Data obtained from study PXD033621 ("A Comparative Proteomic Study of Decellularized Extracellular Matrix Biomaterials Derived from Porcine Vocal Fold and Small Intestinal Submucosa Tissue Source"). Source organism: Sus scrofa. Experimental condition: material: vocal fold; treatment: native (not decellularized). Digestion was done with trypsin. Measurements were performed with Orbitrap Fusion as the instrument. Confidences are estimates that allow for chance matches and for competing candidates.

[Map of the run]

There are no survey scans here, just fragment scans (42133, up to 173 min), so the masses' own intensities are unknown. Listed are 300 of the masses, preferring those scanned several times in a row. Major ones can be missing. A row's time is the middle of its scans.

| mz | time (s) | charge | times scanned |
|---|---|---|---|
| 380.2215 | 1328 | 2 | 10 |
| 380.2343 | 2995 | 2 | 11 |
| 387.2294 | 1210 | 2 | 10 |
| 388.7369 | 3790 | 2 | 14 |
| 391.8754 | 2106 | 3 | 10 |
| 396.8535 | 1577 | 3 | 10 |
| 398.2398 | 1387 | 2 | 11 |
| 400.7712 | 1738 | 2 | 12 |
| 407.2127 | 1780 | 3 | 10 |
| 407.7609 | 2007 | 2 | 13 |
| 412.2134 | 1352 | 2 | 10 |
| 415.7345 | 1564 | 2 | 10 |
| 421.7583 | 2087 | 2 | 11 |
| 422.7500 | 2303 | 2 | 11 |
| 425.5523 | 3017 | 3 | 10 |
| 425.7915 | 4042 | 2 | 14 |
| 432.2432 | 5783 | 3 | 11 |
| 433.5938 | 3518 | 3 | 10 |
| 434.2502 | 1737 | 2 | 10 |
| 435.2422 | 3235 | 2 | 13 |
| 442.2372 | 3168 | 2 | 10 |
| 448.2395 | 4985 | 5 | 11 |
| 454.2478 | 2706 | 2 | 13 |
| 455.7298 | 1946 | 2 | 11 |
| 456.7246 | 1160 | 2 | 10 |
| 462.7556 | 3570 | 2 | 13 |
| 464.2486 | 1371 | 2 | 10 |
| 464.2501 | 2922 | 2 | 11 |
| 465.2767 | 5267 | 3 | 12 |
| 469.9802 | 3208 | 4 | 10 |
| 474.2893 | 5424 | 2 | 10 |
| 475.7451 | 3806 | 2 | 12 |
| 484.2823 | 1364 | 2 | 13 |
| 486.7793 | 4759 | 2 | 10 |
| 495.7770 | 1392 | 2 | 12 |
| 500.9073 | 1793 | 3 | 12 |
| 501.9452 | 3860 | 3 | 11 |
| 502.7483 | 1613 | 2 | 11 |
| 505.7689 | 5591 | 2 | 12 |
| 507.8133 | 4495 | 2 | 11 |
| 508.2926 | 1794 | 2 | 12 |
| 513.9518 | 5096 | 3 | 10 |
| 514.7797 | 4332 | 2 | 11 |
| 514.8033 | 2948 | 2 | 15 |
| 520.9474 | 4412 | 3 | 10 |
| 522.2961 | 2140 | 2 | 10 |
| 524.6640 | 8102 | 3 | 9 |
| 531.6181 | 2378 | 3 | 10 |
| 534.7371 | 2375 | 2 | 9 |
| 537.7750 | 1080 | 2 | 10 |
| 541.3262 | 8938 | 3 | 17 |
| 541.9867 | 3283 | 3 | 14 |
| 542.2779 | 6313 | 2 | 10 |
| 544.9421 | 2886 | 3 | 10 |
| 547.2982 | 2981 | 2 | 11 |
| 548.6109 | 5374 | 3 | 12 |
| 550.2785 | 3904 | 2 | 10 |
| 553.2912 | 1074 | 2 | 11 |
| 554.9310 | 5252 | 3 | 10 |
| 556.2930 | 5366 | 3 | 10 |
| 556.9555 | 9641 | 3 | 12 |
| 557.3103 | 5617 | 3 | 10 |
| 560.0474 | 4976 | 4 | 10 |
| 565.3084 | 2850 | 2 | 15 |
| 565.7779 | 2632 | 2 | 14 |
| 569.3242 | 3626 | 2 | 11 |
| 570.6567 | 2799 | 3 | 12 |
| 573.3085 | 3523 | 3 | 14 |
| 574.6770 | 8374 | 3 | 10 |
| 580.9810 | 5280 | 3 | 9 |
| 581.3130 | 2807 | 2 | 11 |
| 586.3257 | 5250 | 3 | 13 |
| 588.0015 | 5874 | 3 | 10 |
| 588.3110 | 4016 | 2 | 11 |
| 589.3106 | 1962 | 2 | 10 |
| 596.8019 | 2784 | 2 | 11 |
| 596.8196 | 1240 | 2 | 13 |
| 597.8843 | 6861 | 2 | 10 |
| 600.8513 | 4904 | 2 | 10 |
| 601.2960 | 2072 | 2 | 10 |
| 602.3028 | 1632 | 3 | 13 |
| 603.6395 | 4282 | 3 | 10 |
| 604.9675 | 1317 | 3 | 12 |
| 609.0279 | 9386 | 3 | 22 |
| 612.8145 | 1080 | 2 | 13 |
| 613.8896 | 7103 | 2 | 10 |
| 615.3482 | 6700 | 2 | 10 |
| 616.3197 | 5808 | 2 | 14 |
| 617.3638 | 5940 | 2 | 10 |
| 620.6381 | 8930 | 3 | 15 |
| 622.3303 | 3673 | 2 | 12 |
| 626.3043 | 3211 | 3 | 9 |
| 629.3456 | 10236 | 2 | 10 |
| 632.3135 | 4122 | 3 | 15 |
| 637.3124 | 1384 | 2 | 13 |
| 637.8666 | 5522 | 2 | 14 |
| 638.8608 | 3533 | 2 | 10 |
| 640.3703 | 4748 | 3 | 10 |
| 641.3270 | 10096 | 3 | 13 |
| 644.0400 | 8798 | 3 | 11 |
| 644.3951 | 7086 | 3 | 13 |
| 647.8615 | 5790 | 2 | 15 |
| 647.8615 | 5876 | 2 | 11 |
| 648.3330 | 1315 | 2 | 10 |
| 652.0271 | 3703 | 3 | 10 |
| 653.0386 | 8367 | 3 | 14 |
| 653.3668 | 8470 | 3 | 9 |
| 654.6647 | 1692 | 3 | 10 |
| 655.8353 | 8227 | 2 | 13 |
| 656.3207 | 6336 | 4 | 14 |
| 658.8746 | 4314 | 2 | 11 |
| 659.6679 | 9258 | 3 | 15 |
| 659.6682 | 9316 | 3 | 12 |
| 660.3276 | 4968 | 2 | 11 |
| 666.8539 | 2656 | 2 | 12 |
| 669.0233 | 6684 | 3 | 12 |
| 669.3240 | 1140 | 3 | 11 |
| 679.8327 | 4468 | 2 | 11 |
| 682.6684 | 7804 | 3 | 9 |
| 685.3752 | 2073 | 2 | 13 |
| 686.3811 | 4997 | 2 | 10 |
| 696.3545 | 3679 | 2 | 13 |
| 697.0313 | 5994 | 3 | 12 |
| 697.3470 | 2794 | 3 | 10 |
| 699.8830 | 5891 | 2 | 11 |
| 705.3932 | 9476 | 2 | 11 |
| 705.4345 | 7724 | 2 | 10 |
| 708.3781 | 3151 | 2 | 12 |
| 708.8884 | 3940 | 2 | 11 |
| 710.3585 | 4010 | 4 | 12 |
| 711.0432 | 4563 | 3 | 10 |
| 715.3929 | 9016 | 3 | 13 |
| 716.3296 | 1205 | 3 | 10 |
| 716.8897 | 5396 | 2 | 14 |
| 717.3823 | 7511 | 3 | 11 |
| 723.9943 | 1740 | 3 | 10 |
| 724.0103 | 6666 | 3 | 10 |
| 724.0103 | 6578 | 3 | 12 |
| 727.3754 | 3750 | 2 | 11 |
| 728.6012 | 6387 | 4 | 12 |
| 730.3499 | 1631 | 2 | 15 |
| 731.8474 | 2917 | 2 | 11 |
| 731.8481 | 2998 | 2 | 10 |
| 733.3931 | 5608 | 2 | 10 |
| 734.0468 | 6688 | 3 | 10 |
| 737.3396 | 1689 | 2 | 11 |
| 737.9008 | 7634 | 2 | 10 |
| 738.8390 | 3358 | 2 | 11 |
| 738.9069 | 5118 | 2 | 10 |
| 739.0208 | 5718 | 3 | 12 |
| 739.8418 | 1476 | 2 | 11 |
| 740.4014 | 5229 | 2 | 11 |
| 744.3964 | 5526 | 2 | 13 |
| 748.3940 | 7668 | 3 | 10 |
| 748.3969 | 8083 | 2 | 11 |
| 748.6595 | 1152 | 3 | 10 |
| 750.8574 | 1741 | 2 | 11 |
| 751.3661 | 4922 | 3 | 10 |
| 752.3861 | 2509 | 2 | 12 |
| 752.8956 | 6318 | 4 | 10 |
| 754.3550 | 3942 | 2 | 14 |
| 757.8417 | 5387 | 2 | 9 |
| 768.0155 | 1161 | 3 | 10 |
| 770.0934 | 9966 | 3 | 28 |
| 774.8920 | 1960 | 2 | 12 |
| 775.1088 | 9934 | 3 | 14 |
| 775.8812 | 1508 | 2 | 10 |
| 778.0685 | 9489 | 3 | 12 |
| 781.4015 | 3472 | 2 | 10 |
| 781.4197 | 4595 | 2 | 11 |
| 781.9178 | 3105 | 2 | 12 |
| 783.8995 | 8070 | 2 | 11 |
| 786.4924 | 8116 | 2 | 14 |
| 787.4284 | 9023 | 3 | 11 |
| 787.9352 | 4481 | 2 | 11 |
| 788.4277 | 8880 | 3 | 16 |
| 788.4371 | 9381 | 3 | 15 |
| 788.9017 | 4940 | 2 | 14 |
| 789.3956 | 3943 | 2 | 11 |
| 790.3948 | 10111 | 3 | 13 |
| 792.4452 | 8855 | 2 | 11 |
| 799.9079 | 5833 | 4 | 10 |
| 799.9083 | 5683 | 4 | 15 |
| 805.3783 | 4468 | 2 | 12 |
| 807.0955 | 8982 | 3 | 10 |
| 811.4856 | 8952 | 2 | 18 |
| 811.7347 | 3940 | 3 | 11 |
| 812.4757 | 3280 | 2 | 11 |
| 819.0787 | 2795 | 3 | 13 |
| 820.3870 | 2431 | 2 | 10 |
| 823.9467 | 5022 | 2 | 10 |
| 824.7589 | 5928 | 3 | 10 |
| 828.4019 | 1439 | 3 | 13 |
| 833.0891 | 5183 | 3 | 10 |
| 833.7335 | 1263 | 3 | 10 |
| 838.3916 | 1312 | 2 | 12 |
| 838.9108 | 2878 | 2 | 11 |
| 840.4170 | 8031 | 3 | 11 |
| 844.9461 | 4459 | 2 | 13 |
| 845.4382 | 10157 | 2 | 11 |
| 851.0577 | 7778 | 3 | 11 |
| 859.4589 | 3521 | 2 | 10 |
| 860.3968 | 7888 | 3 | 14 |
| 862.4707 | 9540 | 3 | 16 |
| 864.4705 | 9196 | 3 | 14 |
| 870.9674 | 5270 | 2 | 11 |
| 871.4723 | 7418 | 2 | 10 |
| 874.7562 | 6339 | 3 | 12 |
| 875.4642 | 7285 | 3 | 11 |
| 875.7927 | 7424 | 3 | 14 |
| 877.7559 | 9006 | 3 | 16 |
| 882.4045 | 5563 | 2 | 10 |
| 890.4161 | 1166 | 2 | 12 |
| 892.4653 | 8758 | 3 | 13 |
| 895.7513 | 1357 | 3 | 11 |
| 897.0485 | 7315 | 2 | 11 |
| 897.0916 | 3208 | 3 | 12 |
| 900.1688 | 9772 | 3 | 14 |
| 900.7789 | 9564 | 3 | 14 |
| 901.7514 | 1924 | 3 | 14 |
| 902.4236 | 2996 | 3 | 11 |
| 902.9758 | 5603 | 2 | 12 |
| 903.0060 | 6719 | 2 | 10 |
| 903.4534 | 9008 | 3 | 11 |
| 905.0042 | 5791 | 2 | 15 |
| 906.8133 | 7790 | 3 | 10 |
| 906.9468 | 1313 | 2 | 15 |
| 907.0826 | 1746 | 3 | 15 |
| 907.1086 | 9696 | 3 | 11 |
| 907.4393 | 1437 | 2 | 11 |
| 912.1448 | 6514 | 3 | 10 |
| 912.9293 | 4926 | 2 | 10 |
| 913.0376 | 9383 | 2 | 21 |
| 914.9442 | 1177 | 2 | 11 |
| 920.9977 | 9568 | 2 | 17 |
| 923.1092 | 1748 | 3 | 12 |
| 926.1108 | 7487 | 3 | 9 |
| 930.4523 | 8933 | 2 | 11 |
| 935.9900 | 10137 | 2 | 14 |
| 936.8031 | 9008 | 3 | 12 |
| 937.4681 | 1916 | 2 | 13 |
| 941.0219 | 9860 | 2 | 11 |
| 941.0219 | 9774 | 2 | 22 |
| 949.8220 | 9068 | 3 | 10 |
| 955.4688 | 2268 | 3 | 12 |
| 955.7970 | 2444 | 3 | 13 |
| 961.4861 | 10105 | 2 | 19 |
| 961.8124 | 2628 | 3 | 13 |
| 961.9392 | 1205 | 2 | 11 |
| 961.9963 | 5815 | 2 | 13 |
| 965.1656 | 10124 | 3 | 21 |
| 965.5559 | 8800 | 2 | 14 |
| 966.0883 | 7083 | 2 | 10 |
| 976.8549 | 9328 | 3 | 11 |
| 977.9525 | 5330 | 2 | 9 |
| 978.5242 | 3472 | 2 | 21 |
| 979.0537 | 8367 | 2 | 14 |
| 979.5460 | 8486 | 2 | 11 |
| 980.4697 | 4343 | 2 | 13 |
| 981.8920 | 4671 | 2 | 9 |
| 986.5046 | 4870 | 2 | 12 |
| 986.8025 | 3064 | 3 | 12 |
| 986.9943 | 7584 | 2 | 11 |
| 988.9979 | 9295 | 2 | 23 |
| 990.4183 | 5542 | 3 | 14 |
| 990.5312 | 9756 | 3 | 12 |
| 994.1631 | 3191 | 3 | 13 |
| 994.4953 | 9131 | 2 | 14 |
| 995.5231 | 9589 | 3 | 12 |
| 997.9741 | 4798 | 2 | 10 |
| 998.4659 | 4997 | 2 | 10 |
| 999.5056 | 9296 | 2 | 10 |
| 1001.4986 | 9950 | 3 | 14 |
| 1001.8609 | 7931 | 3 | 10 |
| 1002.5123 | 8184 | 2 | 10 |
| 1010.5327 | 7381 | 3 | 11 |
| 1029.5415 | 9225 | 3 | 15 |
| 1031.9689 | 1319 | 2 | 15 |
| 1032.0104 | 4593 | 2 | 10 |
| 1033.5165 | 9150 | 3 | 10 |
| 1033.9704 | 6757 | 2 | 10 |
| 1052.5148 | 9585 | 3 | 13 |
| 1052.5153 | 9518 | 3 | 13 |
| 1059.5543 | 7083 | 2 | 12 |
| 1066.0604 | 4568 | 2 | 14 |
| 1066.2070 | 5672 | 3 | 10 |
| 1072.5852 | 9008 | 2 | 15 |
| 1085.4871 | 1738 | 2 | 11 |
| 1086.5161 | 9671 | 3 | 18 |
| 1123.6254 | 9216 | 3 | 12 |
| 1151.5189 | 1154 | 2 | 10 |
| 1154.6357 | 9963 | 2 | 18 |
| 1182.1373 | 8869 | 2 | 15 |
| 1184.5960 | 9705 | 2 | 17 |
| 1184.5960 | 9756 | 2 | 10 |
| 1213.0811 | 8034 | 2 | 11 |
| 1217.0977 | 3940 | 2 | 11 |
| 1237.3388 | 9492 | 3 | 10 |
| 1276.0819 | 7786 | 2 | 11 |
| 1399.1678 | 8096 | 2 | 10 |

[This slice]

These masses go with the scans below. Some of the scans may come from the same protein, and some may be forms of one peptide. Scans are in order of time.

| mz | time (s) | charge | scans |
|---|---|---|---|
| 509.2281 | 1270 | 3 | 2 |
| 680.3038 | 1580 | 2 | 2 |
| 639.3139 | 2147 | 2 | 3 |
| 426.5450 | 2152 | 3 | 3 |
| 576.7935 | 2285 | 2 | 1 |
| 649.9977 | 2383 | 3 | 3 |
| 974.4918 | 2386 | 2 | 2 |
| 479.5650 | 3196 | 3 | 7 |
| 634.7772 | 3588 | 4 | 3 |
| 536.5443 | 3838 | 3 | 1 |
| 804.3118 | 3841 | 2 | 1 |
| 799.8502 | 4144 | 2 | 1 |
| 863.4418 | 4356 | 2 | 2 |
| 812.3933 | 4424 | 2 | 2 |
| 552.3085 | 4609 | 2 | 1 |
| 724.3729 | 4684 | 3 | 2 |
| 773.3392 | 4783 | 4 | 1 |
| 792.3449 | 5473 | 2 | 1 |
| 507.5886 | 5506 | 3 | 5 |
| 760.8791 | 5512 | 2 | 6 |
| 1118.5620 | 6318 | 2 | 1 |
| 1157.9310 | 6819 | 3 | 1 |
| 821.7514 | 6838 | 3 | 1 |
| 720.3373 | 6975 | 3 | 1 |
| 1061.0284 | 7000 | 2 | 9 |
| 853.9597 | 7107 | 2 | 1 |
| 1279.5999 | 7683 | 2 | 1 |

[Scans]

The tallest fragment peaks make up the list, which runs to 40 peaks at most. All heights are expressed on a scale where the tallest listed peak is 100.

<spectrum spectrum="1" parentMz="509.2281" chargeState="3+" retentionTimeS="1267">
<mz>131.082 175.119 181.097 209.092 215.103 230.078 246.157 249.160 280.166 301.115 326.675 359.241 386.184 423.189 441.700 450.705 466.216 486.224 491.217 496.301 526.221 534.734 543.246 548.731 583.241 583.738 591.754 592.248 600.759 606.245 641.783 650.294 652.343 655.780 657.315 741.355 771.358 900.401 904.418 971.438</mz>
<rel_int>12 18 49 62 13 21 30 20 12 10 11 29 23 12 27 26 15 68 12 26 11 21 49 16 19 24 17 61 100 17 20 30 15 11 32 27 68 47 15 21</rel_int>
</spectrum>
Peptide: EPVDNAENC(+58.01)HLAR
Confidence: 0.99
From: Serotransferrin (TF, P09571)
Marked peaks: 175.119: y1 +R, 246.157: y2 +A, 359.241: y3 +L, 496.301: y4 +H, 657.315: y5 +C(+58.01), 771.358: y6 +N, 386.184: y6 2+, 900.401: y7 +E, 450.705: y7 2+, 971.438: y8 +A, 486.224: y8 2+, 543.246: y9 2+ +N, 600.759: y10 2+ +D, 650.294: y11 2+ +V, 466.216: y12 3+ +P, 441.700: y7-H2O 2+, 534.734: y9-NH3 2+, 591.754: y10-H2O 2+, 592.248: y10-NH3 2+, 641.783: y11-NH3 2+, 209.092: b2-H2O, 423.189: b4-H2O, 215.103: int VD, 230.078: int DN, 301.115: int DNA

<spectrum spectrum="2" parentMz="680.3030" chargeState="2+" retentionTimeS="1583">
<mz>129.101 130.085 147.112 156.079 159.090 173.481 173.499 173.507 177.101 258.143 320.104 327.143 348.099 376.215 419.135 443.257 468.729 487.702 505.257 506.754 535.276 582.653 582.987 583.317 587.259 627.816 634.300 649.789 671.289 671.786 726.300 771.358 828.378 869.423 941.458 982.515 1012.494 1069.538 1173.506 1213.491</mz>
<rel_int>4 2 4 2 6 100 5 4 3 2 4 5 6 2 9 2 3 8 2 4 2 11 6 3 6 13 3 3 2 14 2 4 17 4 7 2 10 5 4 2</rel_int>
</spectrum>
Peptide: WC(+58.01)AIGHEETQK
Confidence: 0.99
From: Serotransferrin (TF, P09571)
Marked peaks: 147.112: y1 +K, 376.215: y3 +TQ, 505.257: y4 +E, 634.300: y5 +E, 771.358: y6 +H, 828.378: y7 +G, 941.458: y8 +I, 1012.494: y9 +A, 506.754: y9 2+, 1173.506: y10 +C(+58.01), 587.259: y10 2+, 348.099: b2 +WC(+58.01), 419.135: b3 +A, 726.300: b6 +IGH, 1213.491: b10, 129.101: y1-H2O, 130.085: y1-NH3, 258.143: y2-NH3, 320.104: a2, 671.289: precursor-H2O 2+, 671.786: precursor-NH3 2+, 159.090: W immonium

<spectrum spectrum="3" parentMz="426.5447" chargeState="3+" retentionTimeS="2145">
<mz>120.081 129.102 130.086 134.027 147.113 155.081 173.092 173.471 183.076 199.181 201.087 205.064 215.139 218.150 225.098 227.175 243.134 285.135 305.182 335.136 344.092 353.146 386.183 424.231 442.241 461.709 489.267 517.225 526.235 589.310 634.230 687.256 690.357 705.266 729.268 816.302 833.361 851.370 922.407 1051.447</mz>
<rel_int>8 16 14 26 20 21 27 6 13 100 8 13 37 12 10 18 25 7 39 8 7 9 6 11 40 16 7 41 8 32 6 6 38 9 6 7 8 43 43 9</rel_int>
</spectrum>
Peptide: LLEAC(+58.01)TFHSAK
Confidence: 0.99
From: Serotransferrin (TF, P09571)
Marked peaks: 147.113: y1 +K, 218.150: y2 +A, 305.182: y3 +S, 442.241: y4 +H, 589.310: y5 +F, 690.357: y6 +T, 851.370: y7 +C(+58.01), 922.407: y8 +A, 461.709: y8 2+, 1051.447: y9 +E, 526.235: y9 2+, 227.175: b2 +LL, 129.102: y1-H2O, 130.086: y1-NH3, 424.231: y4-H2O, 833.361: y7-H2O, 517.225: y9-H2O 2+, 199.181: a2, 173.092: int EA-CO, 183.076: int EA-H2O, 201.087: int EA, 215.139: int LE-CO, 225.098: int HS, 243.134: int LE, 285.135: int FH, 386.183: int TFH, 120.081: F immonium

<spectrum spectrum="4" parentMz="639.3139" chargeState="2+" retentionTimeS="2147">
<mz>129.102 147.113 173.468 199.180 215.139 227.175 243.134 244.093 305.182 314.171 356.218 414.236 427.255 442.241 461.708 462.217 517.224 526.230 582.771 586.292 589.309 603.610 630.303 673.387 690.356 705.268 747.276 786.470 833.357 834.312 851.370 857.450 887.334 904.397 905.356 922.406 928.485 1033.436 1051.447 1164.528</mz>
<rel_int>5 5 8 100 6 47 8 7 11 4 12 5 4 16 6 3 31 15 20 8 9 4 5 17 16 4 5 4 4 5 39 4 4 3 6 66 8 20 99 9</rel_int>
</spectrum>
Same neutral mass as scan 3, in a different charge state and at about the same time. Recurring here: scan 3's y4, y5, y6, y7, y8, y8 2+, y9 and y9 2+.
Peptide: LLEAC(+58.01)TFHSAK
Confidence: 0.99
From: Serotransferrin (TF, P09571)
Marked peaks: 147.113: y1 +K, 305.182: y3 +SA, 442.241: y4 +H, 589.309: y5 +F, 690.356: y6 +T, 851.370: y7 +C(+58.01), 922.406: y8 +A, 461.708: y8 2+, 1051.447: y9 +E, 526.230: y9 2+, 1164.528: y10 +L, 582.771: y10 2+, 227.175: b2 +LL, 356.218: b3 +E, 427.255: b4 +A, 129.102: y1-H2O, 833.357: y7-H2O, 904.397: y8-H2O, 1033.436: y9-H2O, 517.224: y9-H2O 2+, 199.180: a2, 630.303: precursor-H2O 2+, 215.139: int LE-CO, 243.134: int LE, 314.171: int LEA

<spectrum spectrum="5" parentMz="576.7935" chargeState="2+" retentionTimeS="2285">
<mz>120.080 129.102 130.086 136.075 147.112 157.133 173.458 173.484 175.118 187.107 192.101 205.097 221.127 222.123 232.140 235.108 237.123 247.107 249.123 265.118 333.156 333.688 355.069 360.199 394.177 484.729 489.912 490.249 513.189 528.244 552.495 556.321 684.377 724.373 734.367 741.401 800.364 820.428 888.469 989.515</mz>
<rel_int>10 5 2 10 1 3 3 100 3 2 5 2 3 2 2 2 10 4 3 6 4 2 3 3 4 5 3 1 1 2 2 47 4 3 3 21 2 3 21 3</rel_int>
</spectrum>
Peptide: YTFGQPVQGR
Confidence: 0.99
From: Ovostatin homolog 2-like (A0A4X1U9X1)
Marked peaks: 175.118: y1 +R, 232.140: y2 +G, 360.199: y3 +Q, 556.321: y5 +PV, 684.377: y6 +Q, 741.401: y7 +G, 888.469: y8 +F, 989.515: y9 +T, 265.118: b2 +YT, 724.373: y7-NH3, 247.107: b2-H2O, 394.177: b3-H2O, 237.123: a2, 205.097: int FG, 221.127: int TF-CO, 249.123: int TF, 333.156: int FGQ, 120.080: F immonium, 136.075: Y immonium

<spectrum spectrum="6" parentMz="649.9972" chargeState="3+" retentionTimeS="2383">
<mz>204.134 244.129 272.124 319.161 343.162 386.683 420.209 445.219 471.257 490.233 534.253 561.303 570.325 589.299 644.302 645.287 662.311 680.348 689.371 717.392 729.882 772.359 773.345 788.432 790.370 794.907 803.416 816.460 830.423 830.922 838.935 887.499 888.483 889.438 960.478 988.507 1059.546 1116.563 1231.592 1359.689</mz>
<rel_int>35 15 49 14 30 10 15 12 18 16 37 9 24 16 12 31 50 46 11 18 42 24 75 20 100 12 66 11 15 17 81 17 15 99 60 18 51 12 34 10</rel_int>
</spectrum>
Peptide: GDVAFVKDQVVQQNTDGK
Confidence: 0.99
From: Serotransferrin (TF, P09571)
Marked peaks: 204.134: y2 +GK, 319.161: y3 +D, 420.209: y4 +T, 534.253: y5 +N, 662.311: y6 +Q, 790.370: y7 +Q, 889.438: y8 +V, 445.219: y8 2+, 988.507: y9 +V, 1116.563: y10 +Q, 1231.592: y11 +D, 1359.689: y12 +K, 680.348: y12 2+, 729.882: y13 2+ +V, 803.416: y14 2+ +F, 838.935: y15 2+ +A, 272.124: b3 +GDV, 343.162: b4 +A, 490.233: b5 +F, 589.299: b6 +V, 717.392: b7 +K, 960.478: b9 +DQ, 1059.546: b10 +V, 644.302: y6-H2O, 645.287: y6-NH3, 772.359: y7-H2O, 773.345: y7-NH3, 386.683: y7-H2O 2+, 794.907: y14-NH3 2+, 830.423: y15-NH3 2+, 244.129: a3, 561.303: a6, 471.257: int VKDQ, 830.922: y15-NH3 2+ isotope

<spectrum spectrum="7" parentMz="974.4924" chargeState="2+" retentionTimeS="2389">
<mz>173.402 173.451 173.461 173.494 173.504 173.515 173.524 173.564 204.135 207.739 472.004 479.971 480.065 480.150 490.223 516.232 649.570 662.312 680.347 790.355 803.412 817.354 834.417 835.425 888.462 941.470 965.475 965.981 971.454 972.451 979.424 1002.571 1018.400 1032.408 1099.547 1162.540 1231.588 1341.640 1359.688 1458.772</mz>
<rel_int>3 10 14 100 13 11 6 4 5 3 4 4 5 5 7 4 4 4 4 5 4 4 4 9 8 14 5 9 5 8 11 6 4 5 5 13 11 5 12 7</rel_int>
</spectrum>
Same neutral mass as scan 6, at another charge and at about the same time. Recurring here: that scan's b5, y2, y6, y7, y11, y12, y12 2+ and y14 2+.
Peptide: GDVAFVKDQVVQQNTDGK
Confidence: 0.90
From: Serotransferrin (TF, P09571)
Marked peaks: 204.135: y2 +GK, 662.312: y6, 790.355: y7 +Q, 1231.588: y11, 1359.688: y12 +K, 680.347: y12 2+, 1458.772: y13 +V, 803.412: y14 2+ +F, 888.462: y16 2+ +VA, 490.223: b5, 516.232: y5-H2O, 1099.547: y10-NH3, 965.475: precursor-H2O 2+, 965.981: precursor-NH3 2+

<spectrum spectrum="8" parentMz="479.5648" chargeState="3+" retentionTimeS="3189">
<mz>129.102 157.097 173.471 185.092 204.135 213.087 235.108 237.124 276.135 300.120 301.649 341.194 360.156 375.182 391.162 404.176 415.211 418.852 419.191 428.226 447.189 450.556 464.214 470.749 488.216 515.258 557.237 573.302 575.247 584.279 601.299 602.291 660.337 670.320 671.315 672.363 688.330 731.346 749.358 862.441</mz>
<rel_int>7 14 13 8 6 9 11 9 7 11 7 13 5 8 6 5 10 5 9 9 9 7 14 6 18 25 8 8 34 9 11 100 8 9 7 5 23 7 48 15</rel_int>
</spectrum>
Peptide: SPDFQLFSSSHGK
Confidence: 0.98
From: Serotransferrin (TF, P09571)
Marked peaks: 204.135: y2 +GK, 341.194: y3 +H, 428.226: y4 +S, 515.258: y5 +S, 602.291: y6 +S, 301.649: y6 2+, 749.358: y7 +F, 375.182: y7 2+, 862.441: y8 +L, 450.556: y12 3+, 185.092: b2 +SP, 300.120: b3 +D, 447.189: b4 +F, 575.247: b5 +Q, 688.330: b6 +L, 129.102: y1-H2O, 584.279: y6-H2O, 731.346: y7-H2O, 557.237: b5-H2O, 670.320: b6-H2O, 157.097: a2, 419.191: a4, 660.337: a6, 213.087: int PD, 235.108: int FS, 276.135: int FQ, 360.156: int PDF, 391.162: int DFQ, 488.216: int PDFQ, 601.299: int PDFQL

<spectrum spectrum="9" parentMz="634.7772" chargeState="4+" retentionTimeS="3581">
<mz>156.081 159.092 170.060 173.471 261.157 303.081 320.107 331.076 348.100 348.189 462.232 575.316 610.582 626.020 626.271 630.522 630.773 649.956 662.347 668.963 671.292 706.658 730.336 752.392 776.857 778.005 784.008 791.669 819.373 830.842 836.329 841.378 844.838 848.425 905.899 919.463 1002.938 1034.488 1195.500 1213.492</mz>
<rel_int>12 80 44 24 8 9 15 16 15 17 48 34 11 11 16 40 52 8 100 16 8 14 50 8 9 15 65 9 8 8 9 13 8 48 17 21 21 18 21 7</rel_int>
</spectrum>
Peptide: WC(+58.01)AIGHEETQKC(+58.01)DAWSINSGGK
Confidence: 0.99
From: Serotransferrin (TF, P09571)
Marked peaks: 261.157: y3 +GGK, 348.189: y4 +S, 462.232: y5 +N, 575.316: y6 +I, 662.347: y7 +S, 848.425: y8 +W, 919.463: y9 +A, 1034.488: y10 +D, 1195.500: y11 +C(+58.01), 776.857: y14 2+ +TQK, 841.378: y15 2+ +E, 905.899: y16 2+ +E, 649.956: y17 3+ +H, 1002.938: y18 2+ +G, 668.963: y18 3+, 706.658: y19 3+ +I, 730.336: y20 3+ +A, 784.008: y21 3+ +C(+58.01), 348.100: b2 +WC(+58.01), 1213.492: b10, 671.292: b11 2+ +K, 844.838: b14 2+ +C(+58.01)DA, 836.329: b14-NH3 2+, 320.107: a2, 630.522: precursor-NH3 4+, 159.092: W immonium, 630.773: precursor-NH3 4+ isotope

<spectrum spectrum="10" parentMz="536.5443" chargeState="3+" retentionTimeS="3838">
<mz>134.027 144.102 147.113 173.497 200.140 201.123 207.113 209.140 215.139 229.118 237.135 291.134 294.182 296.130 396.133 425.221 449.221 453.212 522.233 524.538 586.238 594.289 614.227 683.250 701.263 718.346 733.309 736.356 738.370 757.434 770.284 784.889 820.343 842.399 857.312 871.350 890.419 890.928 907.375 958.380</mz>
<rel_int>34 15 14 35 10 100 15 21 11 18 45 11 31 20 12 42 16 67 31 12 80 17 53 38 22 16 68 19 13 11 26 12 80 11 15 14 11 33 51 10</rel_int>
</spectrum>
Peptide: HVTDC(+58.01)SSSFC(+58.01)MFK
Confidence: 0.99
From: Serotransferrin (TF, P09571)
Marked peaks: 147.113: y1 +K, 294.182: y2 +F, 425.221: y3 +M, 586.238: y4 +C(+58.01), 733.309: y5 +F, 820.343: y6 +S, 907.375: y7 +S, 237.135: b2 +HV, 453.212: b4 +TD, 614.227: b5 +C(+58.01), 701.263: b6 +S, 683.250: b6-H2O, 770.284: b7-H2O, 857.312: b8-H2O, 209.140: a2, 201.123: int VT

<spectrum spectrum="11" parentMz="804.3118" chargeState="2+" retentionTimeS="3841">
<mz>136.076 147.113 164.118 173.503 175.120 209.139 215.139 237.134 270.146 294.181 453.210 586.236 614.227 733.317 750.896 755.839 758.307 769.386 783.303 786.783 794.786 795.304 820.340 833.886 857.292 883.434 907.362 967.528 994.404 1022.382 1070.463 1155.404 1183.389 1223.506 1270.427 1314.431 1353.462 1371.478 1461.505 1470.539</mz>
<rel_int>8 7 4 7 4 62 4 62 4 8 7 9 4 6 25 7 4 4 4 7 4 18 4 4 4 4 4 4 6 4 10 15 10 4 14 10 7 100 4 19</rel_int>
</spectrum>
The same neutral mass as scan 10, in a different charge state and at about the same time. Recurring here: scan 10's b4, b5, y1, y2, y4, y5, y6 and y7.
Peptide: HVTDC(+58.01)SSSFC(+58.01)MFK
Confidence: 0.99
From: Serotransferrin (TF, P09571)
Marked peaks: 147.113: y1 +K, 294.181: y2 +F, 586.236: y4 +C(+58.01)M, 733.317: y5 +F, 820.340: y6 +S, 907.362: y7 +S, 994.404: y8 +S, 1155.404: y9 +C(+58.01), 1270.427: y10 +D, 1371.478: y11 +T, 1470.539: y12 +V, 237.134: b2 +HV, 453.210: b4 +TD, 614.227: b5 +C(+58.01), 1022.382: b9, 1183.389: b10 +C(+58.01), 1314.431: b11 +M, 1461.505: b12 +F, 1353.462: y11-H2O, 209.139: a2, 795.304: precursor-H2O 2+

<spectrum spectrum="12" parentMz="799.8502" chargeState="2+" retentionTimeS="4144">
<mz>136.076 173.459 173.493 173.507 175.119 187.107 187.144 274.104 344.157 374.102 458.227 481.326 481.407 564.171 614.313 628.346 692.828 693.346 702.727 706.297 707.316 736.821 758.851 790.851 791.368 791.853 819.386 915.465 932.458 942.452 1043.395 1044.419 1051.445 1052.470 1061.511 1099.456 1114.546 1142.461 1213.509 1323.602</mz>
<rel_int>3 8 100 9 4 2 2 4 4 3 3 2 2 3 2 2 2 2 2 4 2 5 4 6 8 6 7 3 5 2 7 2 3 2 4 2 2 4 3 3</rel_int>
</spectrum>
Peptide: QM(+15.99)DFELLC(+58.01)QNGAR
Confidence: 0.99
From: Serotransferrin (TF, P09571)
Marked peaks: 175.119: y1 +R, 706.297: y6, 819.386: y7 +L, 932.458: y8 +L, 1061.511: y9 +E, 1323.602: y11 +DF, 458.227: y8-NH3 2+, 374.102: b3-NH3, 790.851: precursor-H2O 2+

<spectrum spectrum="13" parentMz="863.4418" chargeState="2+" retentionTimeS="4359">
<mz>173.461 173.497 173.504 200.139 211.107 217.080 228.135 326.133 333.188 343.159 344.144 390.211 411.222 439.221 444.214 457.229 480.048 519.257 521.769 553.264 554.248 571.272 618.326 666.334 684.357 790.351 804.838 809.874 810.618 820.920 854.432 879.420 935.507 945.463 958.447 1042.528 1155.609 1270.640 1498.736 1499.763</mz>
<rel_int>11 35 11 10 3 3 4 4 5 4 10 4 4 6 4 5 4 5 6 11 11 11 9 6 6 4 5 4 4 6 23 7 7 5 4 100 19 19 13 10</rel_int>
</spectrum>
Peptide: QVDLDLPNNVVEGSAR
Confidence: 0.99
From: Ovostatin homolog 2-like (A0A4X1U9X1)
Marked peaks: 333.188: y3 +SAR, 390.211: y4 +G, 519.257: y5 +E, 618.326: y6 +V, 945.463: y9 +NNV, 1042.528: y10 +P, 521.769: y10 2+, 1155.609: y11 +L, 1270.640: y12 +D, 1498.736: y14 +DL, 228.135: b2 +QV, 343.159: b3 +D, 571.272: b5 +LD, 684.357: b6 +L, 211.107: b2-NH3, 326.133: b3-NH3, 439.221: b4-NH3, 553.264: b5-H2O, 554.248: b5-NH3, 200.139: a2, 854.432: precursor-H2O 2+, 344.144: int DLD, 457.229: int DLDL

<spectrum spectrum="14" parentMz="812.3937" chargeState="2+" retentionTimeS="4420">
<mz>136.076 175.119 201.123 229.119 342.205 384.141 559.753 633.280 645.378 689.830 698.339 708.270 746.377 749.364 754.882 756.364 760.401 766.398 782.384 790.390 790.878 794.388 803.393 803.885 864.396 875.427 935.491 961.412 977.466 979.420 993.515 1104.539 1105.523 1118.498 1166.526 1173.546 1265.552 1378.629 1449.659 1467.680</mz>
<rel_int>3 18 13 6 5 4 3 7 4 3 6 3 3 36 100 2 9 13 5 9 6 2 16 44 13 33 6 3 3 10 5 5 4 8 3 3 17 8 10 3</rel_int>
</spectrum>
Peptide: DLLFRDDTQC(+58.01)LAR
Confidence: 0.99
From: Serotransferrin (TF, P09571)
Marked peaks: 175.119: y1 +R, 749.364: y6, 864.396: y7 +D, 979.420: y8 +D, 698.339: y11 2+ +LFR, 754.882: y12 2+ +L, 229.119: b2 +DL, 342.205: b3 +L, 645.378: b5 +FR, 760.401: b6 +D, 875.427: b7 +D, 1104.539: b9 +TQ, 1265.552: b10 +C(+58.01), 633.280: b10 2+, 1378.629: b11 +L, 689.830: b11 2+, 1449.659: b12 +A, 961.412: y8-H2O, 1118.498: y9-NH3, 559.753: y9-NH3 2+, 746.377: y12-NH3 2+, 201.123: a2, 803.393: precursor-H2O 2+, 803.885: precursor-NH3 2+

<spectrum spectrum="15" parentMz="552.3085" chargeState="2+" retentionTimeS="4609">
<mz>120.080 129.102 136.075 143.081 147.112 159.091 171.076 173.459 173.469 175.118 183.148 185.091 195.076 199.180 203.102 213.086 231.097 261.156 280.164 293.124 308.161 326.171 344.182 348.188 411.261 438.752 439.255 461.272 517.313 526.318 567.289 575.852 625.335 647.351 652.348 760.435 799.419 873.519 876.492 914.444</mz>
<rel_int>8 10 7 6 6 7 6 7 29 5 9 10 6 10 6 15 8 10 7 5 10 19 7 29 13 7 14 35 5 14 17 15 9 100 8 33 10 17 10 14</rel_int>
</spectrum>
Peptide: ETLIWLSNK
Confidence: 0.99
From: Ovostatin homolog 2-like (A0A4X1U9X1)
Marked peaks: 147.112: y1 +K, 261.156: y2 +N, 348.188: y3 +S, 461.272: y4 +L, 647.351: y5 +W, 760.435: y6 +I, 873.519: y7 +L, 231.097: b2 +ET, 344.182: b3 +L, 129.102: y1-H2O, 213.086: b2-H2O, 326.171: b3-H2O, 439.255: b4-H2O, 625.335: b5-H2O, 203.102: a2, 159.091: W immonium

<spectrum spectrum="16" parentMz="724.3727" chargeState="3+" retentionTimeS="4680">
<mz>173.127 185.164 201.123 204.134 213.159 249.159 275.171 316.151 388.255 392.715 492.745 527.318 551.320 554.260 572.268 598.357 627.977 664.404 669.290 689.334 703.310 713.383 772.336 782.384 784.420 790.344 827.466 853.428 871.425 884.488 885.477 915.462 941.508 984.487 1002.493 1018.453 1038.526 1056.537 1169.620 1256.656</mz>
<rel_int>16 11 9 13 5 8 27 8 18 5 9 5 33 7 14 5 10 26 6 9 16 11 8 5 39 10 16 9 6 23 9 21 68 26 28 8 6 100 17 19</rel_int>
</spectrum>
Peptide: IVKGEADAMSLDGGYIYIAGK
Confidence: 0.99
From: Serotransferrin (TF, P09571)
Marked peaks: 204.134: y2 +GK, 275.171: y3 +A, 388.255: y4 +I, 551.320: y5 +Y, 664.404: y6 +I, 827.466: y7 +Y, 884.488: y8 +G, 941.508: y9 +G, 1056.537: y10 +D, 1169.620: y11 +L, 1256.656: y12 +S, 213.159: b2 +IV, 527.318: b5 +KGE, 598.357: b6 +A, 713.383: b7 +D, 784.420: b8 +A, 392.715: b8 2+, 915.462: b9 +M, 1002.493: b10 +S, 984.487: b19 2+, 1038.526: y10-H2O, 492.745: b10-H2O 2+, 185.164: a2, 173.127: int SL-CO, 201.123: int SL, 316.151: int SLD

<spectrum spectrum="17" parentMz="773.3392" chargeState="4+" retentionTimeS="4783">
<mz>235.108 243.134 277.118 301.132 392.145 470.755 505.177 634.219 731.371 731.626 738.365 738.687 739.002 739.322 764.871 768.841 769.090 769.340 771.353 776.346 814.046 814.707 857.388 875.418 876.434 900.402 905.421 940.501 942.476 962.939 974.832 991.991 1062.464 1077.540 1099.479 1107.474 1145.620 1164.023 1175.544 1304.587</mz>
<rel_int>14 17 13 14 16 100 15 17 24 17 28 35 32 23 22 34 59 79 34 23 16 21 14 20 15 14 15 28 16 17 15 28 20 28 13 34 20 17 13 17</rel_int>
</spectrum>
Peptide: QMDFELLC(+58.01)QN(+0.98)GAREPVDNAENC(+58.01)HLAR
Confidence: 0.90
From: Serotransferrin (TF, P09571)
Marked peaks: 771.353: y6, 900.402: y7 +E, 905.421: y16 2+, 962.939: y17 2+ +N(+0.98), 1107.474: y19 2+ +C(+58.01)Q, 1164.023: y20 2+ +L, 776.346: y20 3+, 814.046: y21 3+ +L, 505.177: b4-NH3, 634.219: b5-NH3, 768.841: precursor-H2O 4+, 769.090: precursor-NH3 4+, 392.145: int DFE, 769.340: precursor-NH3 4+ isotope

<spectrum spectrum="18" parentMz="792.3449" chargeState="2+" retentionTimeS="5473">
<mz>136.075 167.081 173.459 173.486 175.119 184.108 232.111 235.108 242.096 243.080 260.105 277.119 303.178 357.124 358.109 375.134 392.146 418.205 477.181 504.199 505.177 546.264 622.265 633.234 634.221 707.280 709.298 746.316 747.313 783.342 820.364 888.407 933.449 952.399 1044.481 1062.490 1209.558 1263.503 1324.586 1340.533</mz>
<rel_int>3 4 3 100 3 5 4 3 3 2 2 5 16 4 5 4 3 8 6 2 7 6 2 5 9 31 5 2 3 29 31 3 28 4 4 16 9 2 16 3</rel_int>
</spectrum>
Peptide: QMDFELLC(+58.01)QN(+0.98)GAR
Confidence: 0.99
From: Serotransferrin (TF, P09571)
Marked peaks: 175.119: y1 +R, 303.178: y3 +GA, 418.205: y4 +N(+0.98), 546.264: y5 +Q, 707.280: y6 +C(+58.01), 820.364: y7 +L, 933.449: y8 +L, 1062.490: y9 +E, 1209.558: y10 +F, 1324.586: y11 +D, 260.105: b2 +QM, 375.134: b3 +D, 1044.481: y9-H2O, 242.096: b2-H2O, 243.080: b2-NH3, 357.124: b3-H2O, 358.109: b3-NH3, 505.177: b4-NH3, 633.234: b5-H2O, 634.221: b5-NH3, 746.316: b6-H2O, 1263.503: b10-H2O, 232.111: a2, 783.342: precursor-H2O 2+, 277.119: int FE, 392.146: int DFE

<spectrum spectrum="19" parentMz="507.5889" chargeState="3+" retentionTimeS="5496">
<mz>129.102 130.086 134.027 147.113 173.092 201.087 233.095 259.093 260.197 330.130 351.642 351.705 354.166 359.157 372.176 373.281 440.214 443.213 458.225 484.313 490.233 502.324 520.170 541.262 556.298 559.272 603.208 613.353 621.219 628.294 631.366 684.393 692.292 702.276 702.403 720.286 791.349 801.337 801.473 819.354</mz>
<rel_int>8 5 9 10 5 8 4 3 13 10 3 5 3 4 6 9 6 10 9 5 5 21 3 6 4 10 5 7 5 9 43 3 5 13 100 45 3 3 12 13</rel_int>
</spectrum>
Peptide: DDKVTC(+58.01)VAEELLK
Confidence: 0.99
From: Serotransferrin (TF, P09571)
Marked peaks: 147.113: y1 +K, 260.197: y2 +L, 373.281: y3 +L, 502.324: y4 +E, 631.366: y5 +E, 702.403: y6 +A, 351.705: y6 2+, 801.473: y7 +V, 359.157: b3 +DDK, 458.225: b4 +V, 559.272: b5 +T, 720.286: b6 +C(+58.01), 819.354: b7 +V, 129.102: y1-H2O, 130.086: y1-NH3, 484.313: y4-H2O, 613.353: y5-H2O, 684.393: y6-H2O, 440.214: b4-H2O, 541.262: b5-H2O, 702.276: b6-H2O, 351.642: b6-H2O 2+, 801.337: b7-H2O, 692.292: a6, 173.092: int AE-CO, 201.087: int AE, 259.093: int EE, 330.130: int AEE, 354.166: int EEL-H2O, 372.176: int EEL, 443.213: int AEEL, 490.233: int KVTC(+58.01)

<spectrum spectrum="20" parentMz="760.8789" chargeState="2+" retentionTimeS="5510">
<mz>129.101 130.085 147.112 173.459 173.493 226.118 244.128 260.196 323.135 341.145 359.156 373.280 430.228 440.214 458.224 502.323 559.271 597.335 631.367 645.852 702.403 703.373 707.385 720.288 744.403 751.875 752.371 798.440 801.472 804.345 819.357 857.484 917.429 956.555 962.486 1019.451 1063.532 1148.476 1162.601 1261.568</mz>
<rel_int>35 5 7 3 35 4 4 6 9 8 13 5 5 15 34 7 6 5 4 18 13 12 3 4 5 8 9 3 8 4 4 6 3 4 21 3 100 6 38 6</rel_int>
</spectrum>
Same neutral mass as scan 19, in a different charge state and at about the same time. Shared peaks include scan 19's b7, y1, y2, y3, y4, y5, y6 and y7.
Peptide: DDKVTC(+58.01)VAEELLK
Confidence: 0.99
From: Serotransferrin (TF, P09571)
Marked peaks: 147.112: y1 +K, 260.196: y2 +L, 373.280: y3 +L, 502.323: y4 +E, 631.367: y5 +E, 702.403: y6 +A, 801.472: y7 +V, 962.486: y8 +C(+58.01), 1063.532: y9 +T, 1162.601: y10 +V, 645.852: y11 2+ +K, 703.373: y12 2+ +D, 359.156: b3 +DDK, 458.224: b4 +V, 559.271: b5 +T, 720.288: b6 +C(+58.01), 819.357: b7 +V, 1148.476: b10 +AEE, 1261.568: b11 +L, 129.101: y1-H2O, 130.085: y1-NH3, 341.145: b3-H2O, 440.214: b4-H2O, 430.228: a4, 751.875: precursor-H2O 2+, 752.371: precursor-NH3 2+, 244.128: int DK

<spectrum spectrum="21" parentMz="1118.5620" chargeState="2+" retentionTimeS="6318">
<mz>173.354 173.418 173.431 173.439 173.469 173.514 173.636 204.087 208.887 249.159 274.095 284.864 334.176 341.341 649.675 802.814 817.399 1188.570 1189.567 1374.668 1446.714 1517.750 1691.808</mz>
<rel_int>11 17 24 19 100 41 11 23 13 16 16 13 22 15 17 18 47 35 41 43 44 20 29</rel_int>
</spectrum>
Peptide: LYGVISSAASVEELPAEC(+58.01)LAR
Confidence: 0.60
From: Perilipin-4 (A0A8D1HU09), if the peptide is right
Marked peaks: 817.399: y7, 1188.570: y10 +EEL, 1374.668: y12 +SV, 334.176: b3 +LYG, 249.159: a2, 1189.567: y10 isotope

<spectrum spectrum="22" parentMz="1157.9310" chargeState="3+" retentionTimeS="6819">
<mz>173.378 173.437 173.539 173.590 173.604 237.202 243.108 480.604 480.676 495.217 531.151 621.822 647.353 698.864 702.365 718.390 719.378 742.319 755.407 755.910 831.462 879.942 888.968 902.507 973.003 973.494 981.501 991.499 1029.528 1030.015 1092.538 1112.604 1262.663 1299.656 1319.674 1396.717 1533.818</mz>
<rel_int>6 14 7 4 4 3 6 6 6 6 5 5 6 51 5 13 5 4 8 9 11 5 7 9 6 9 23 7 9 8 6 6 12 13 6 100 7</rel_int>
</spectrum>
Peptide: VGNLAHGDVQTGLGTIQNWLPGPQDAIAGGLASSR with an M+1 precursor
Confidence: 0.90
From: Perilipin-4 (A0A8D1HU09)
Marked peaks: 647.353: y7, 718.390: y8 +A, 831.462: y9 +I, 902.507: y10 +A, 621.822: y13 2+ +PQD, 1299.656: y14 +G, 1396.717: y15 +P, 698.864: y15 2+, 755.407: y16 2+ +L, 991.499: b10, 1092.538: b11 +T, 1262.663: b13 +GL, 1319.674: b14 +G, 1533.818: b16 +TI, 981.501: b19 2+ +QNW, 973.494: b10-H2O, 879.942: b18-NH3 2+, 1029.528: b20-NH3 2+, 243.108: int QN, 495.217: int PGPQD, 755.910: y16 2+ isotope

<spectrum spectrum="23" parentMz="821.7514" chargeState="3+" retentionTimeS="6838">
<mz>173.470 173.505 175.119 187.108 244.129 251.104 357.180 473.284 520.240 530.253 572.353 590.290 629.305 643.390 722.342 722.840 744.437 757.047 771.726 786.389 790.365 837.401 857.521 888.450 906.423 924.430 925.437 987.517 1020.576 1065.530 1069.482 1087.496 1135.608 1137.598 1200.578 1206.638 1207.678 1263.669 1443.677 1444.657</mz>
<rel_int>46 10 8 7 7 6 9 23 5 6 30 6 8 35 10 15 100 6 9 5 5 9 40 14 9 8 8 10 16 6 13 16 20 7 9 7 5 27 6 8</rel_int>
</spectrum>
Peptide: VGK(+58.01)TTYESYLGADYITAVANLR
Confidence: 0.65
From: Serotransferrin (TF, P09571), if the peptide is right
Marked peaks: 175.119: y1 +R, 473.284: y4 +ANL, 572.353: y5 +V, 643.390: y6 +A, 744.437: y7 +T, 857.521: y8 +I, 1020.576: y9 +Y, 1135.608: y10 +D, 1263.669: y12 +GA, 837.401: b7, 924.430: b8 +S, 1087.496: b9 +Y, 1200.578: b10 +L, 629.305: b11 2+ +G, 1443.677: b13 +AD, 722.342: b13 2+, 906.423: b8-H2O, 1069.482: b9-H2O, 244.129: int GK(+58.01), 251.104: int SY, 357.180: int LGAD, 722.840: b13 2+ isotope, 925.437: b8 isotope

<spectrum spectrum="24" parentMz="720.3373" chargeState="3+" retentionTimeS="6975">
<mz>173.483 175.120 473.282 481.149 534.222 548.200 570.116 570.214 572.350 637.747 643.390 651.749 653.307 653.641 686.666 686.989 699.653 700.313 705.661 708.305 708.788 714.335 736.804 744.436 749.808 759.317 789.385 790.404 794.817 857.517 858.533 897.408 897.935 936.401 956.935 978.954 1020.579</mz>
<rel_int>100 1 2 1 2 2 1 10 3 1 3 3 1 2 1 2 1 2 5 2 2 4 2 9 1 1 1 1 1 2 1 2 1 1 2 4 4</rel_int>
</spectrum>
Peptide: TTYESYLGADYITAVANLR with a calcium ion in place of two protons (+37.947 Da); the site is not settled
Confidence: 0.90
From: Serotransferrin (TF, P09571)
Marked peaks: 175.120: y1 +R, 473.282: y4 +ANL, 572.350: y5 +V, 643.390: y6 +A, 744.436: y7 +T, 857.517: y8 +I, 1020.579: y9 +Y, 789.385: y14 2+, 978.954: y17 2+ +YES, 714.335: precursor-H2O 3+

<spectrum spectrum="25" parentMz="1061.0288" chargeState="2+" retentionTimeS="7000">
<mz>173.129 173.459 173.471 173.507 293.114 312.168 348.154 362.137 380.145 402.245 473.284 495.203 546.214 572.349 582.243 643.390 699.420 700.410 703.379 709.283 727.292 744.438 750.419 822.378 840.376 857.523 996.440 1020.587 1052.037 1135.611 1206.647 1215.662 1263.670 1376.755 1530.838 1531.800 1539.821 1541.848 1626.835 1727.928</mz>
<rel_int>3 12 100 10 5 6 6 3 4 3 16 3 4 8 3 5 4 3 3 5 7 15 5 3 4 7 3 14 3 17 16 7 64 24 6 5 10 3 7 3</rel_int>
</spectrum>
Against scan 24, this peptide measures about 37.95 Da lighter. Shared peaks include scan 24's y4, y5, y6, y7, y8 and y9.
Peptide: TTYESYLGADYITAVANLR
Confidence: 0.99
From: Serotransferrin (TF, P09571)
Marked peaks: 402.245: y3 +NLR, 473.284: y4 +A, 572.349: y5 +V, 643.390: y6 +A, 744.438: y7 +T, 857.523: y8 +I, 1020.587: y9 +Y, 1135.611: y10 +D, 1206.647: y11 +A, 1263.670: y12 +G, 1376.755: y13 +L, 1539.821: y14 +Y, 1626.835: y15 +S, 495.203: b4, 582.243: b5 +S, 348.154: b3-H2O, 727.292: b6-H2O, 840.376: b7-H2O, 1052.037: precursor-H2O 2+, 293.114: int YE, 362.137: int YES-H2O, 380.145: int YES

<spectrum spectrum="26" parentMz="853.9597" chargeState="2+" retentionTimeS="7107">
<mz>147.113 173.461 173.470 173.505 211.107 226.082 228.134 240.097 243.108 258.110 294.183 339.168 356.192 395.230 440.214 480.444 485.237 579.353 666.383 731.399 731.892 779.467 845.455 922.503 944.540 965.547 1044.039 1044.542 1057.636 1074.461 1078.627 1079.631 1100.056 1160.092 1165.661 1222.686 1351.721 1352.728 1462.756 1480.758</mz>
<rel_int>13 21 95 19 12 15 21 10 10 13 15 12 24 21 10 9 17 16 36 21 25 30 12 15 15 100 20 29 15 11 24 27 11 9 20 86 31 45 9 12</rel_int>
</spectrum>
Peptide: LNQEGSIWLSALTFK
Confidence: 0.99
From: Ovostatin homolog 2-like (A0A4X1U9X1)
Marked peaks: 147.113: y1 +K, 294.183: y2 +F, 395.230: y3 +T, 579.353: y5 +AL, 666.383: y6 +S, 779.467: y7 +L, 965.547: y8 +W, 1078.627: y9 +I, 1165.661: y10 +S, 1222.686: y11 +G, 1351.721: y12 +E, 228.134: b2 +LN, 356.192: b3 +Q, 485.237: b4 +E, 1462.756: y13-NH3, 731.399: y13-H2O 2+, 731.892: y13-NH3 2+, 211.107: b2-NH3, 339.168: b3-NH3, 845.455: precursor-NH3 2+, 240.097: int QE-H2O, 243.108: int NQ, 258.110: int QE, 1079.631: y9 isotope, 1352.728: y12 isotope

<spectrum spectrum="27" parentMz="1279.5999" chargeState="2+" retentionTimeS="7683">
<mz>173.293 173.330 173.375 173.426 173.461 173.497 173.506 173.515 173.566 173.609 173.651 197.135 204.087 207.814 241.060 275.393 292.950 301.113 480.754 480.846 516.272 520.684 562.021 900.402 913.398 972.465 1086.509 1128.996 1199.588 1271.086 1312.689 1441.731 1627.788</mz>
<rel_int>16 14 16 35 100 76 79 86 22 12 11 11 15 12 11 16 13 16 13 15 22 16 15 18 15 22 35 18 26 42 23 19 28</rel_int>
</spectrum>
Peptide: SVDGQEDSIWELLNQAQEHFGR
Confidence: 0.90
From: Serotransferrin (TF, P09571)
Marked peaks: 516.272: y4, 972.465: y8, 1086.509: y9 +N, 1199.588: y10 +L, 1312.689: y11 +L, 1441.731: y12 +E, 1627.788: y13 +W, 913.398: b9-H2O, 1271.086: precursor-NH3 2+, 301.113: int DGQ

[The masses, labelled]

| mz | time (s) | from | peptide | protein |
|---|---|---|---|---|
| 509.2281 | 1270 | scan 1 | EPVDNAENC(+58.01)HLAR | TF |
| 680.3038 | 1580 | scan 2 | WC(+58.01)AIGHEETQK | TF |
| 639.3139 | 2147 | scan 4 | LLEAC(+58.01)TFHSAK | TF |
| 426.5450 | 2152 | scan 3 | LLEAC(+58.01)TFHSAK | TF |
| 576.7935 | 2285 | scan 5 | YTFGQPVQGR | Ovostatin homolog 2-like (A0A4X1U9X1) |
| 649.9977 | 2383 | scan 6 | GDVAFVKDQVVQQNTDGK | TF |
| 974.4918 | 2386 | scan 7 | GDVAFVKDQVVQQNTDGK | TF |
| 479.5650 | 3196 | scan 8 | SPDFQLFSSSHGK | TF |
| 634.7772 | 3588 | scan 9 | WC(+58.01)AIGHEETQKC(+58.01)DAWSINSGGK | TF |
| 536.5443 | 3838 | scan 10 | HVTDC(+58.01)SSSFC(+58.01)MFK | TF |
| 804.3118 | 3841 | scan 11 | HVTDC(+58.01)SSSFC(+58.01)MFK | TF |
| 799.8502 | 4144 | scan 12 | QM(+15.99)DFELLC(+58.01)QNGAR | TF |
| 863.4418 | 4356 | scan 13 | QVDLDLPNNVVEGSAR | Ovostatin homolog 2-like (A0A4X1U9X1) |
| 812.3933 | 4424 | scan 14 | DLLFRDDTQC(+58.01)LAR | TF |
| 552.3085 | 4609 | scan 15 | ETLIWLSNK | Ovostatin homolog 2-like (A0A4X1U9X1) |
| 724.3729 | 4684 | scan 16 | IVKGEADAMSLDGGYIYIAGK | TF |
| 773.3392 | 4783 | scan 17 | QMDFELLC(+58.01)QN(+0.98)GAREPVDNAENC(+58.01)HLAR | TF |
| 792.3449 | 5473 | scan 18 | QMDFELLC(+58.01)QN(+0.98)GAR | TF |
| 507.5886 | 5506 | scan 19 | DDKVTC(+58.01)VAEELLK | TF |
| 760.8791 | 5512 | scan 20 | DDKVTC(+58.01)VAEELLK | TF |
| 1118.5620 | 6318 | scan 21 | LYGVISSAASVEELPAEC(+58.01)LAR (uncertain) | Perilipin-4 (A0A8D1HU09), if the peptide is right |
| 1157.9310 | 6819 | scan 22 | VGNLAHGDVQTGLGTIQNWLPGPQDAIAGGLASSR with an M+1 precursor | Perilipin-4 (A0A8D1HU09) |
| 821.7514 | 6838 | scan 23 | VGK(+58.01)TTYESYLGADYITAVANLR (uncertain) | TF, if the peptide is right |
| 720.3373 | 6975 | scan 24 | TTYESYLGADYITAVANLR plus a calcium ion in place of two protons (+37.947 Da), site not determined | TF |
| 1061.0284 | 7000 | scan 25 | TTYESYLGADYITAVANLR | TF |
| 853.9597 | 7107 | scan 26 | LNQEGSIWLSALTFK | Ovostatin homolog 2-like (A0A4X1U9X1) |
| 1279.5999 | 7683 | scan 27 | SVDGQEDSIWELLNQAQEHFGR | TF |

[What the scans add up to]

- Scans 1, 2, 3, 4, 6, 7, 8, 9, 10, 11, 12, 14, 16, 17, 18, 19, 20, 24, 25 and 27: 14 peptides of Serotransferrin (TF, P09571). These scans cover residues 259-280, 283-295, 348-369, 385-405, 537-554, 565-590, 600-612, 620-632, 637-649, 653-671 and 678-688 of its 696 residues. Scan 23 may belong here too.
- Scans 5, 13, 15 and 26: 4 peptides of Ovostatin homolog 2-like (A0A4X1U9X1). These scans cover residues 234-243, 910-925, 1011-1025 and 1043-1051 of its 1432 residues.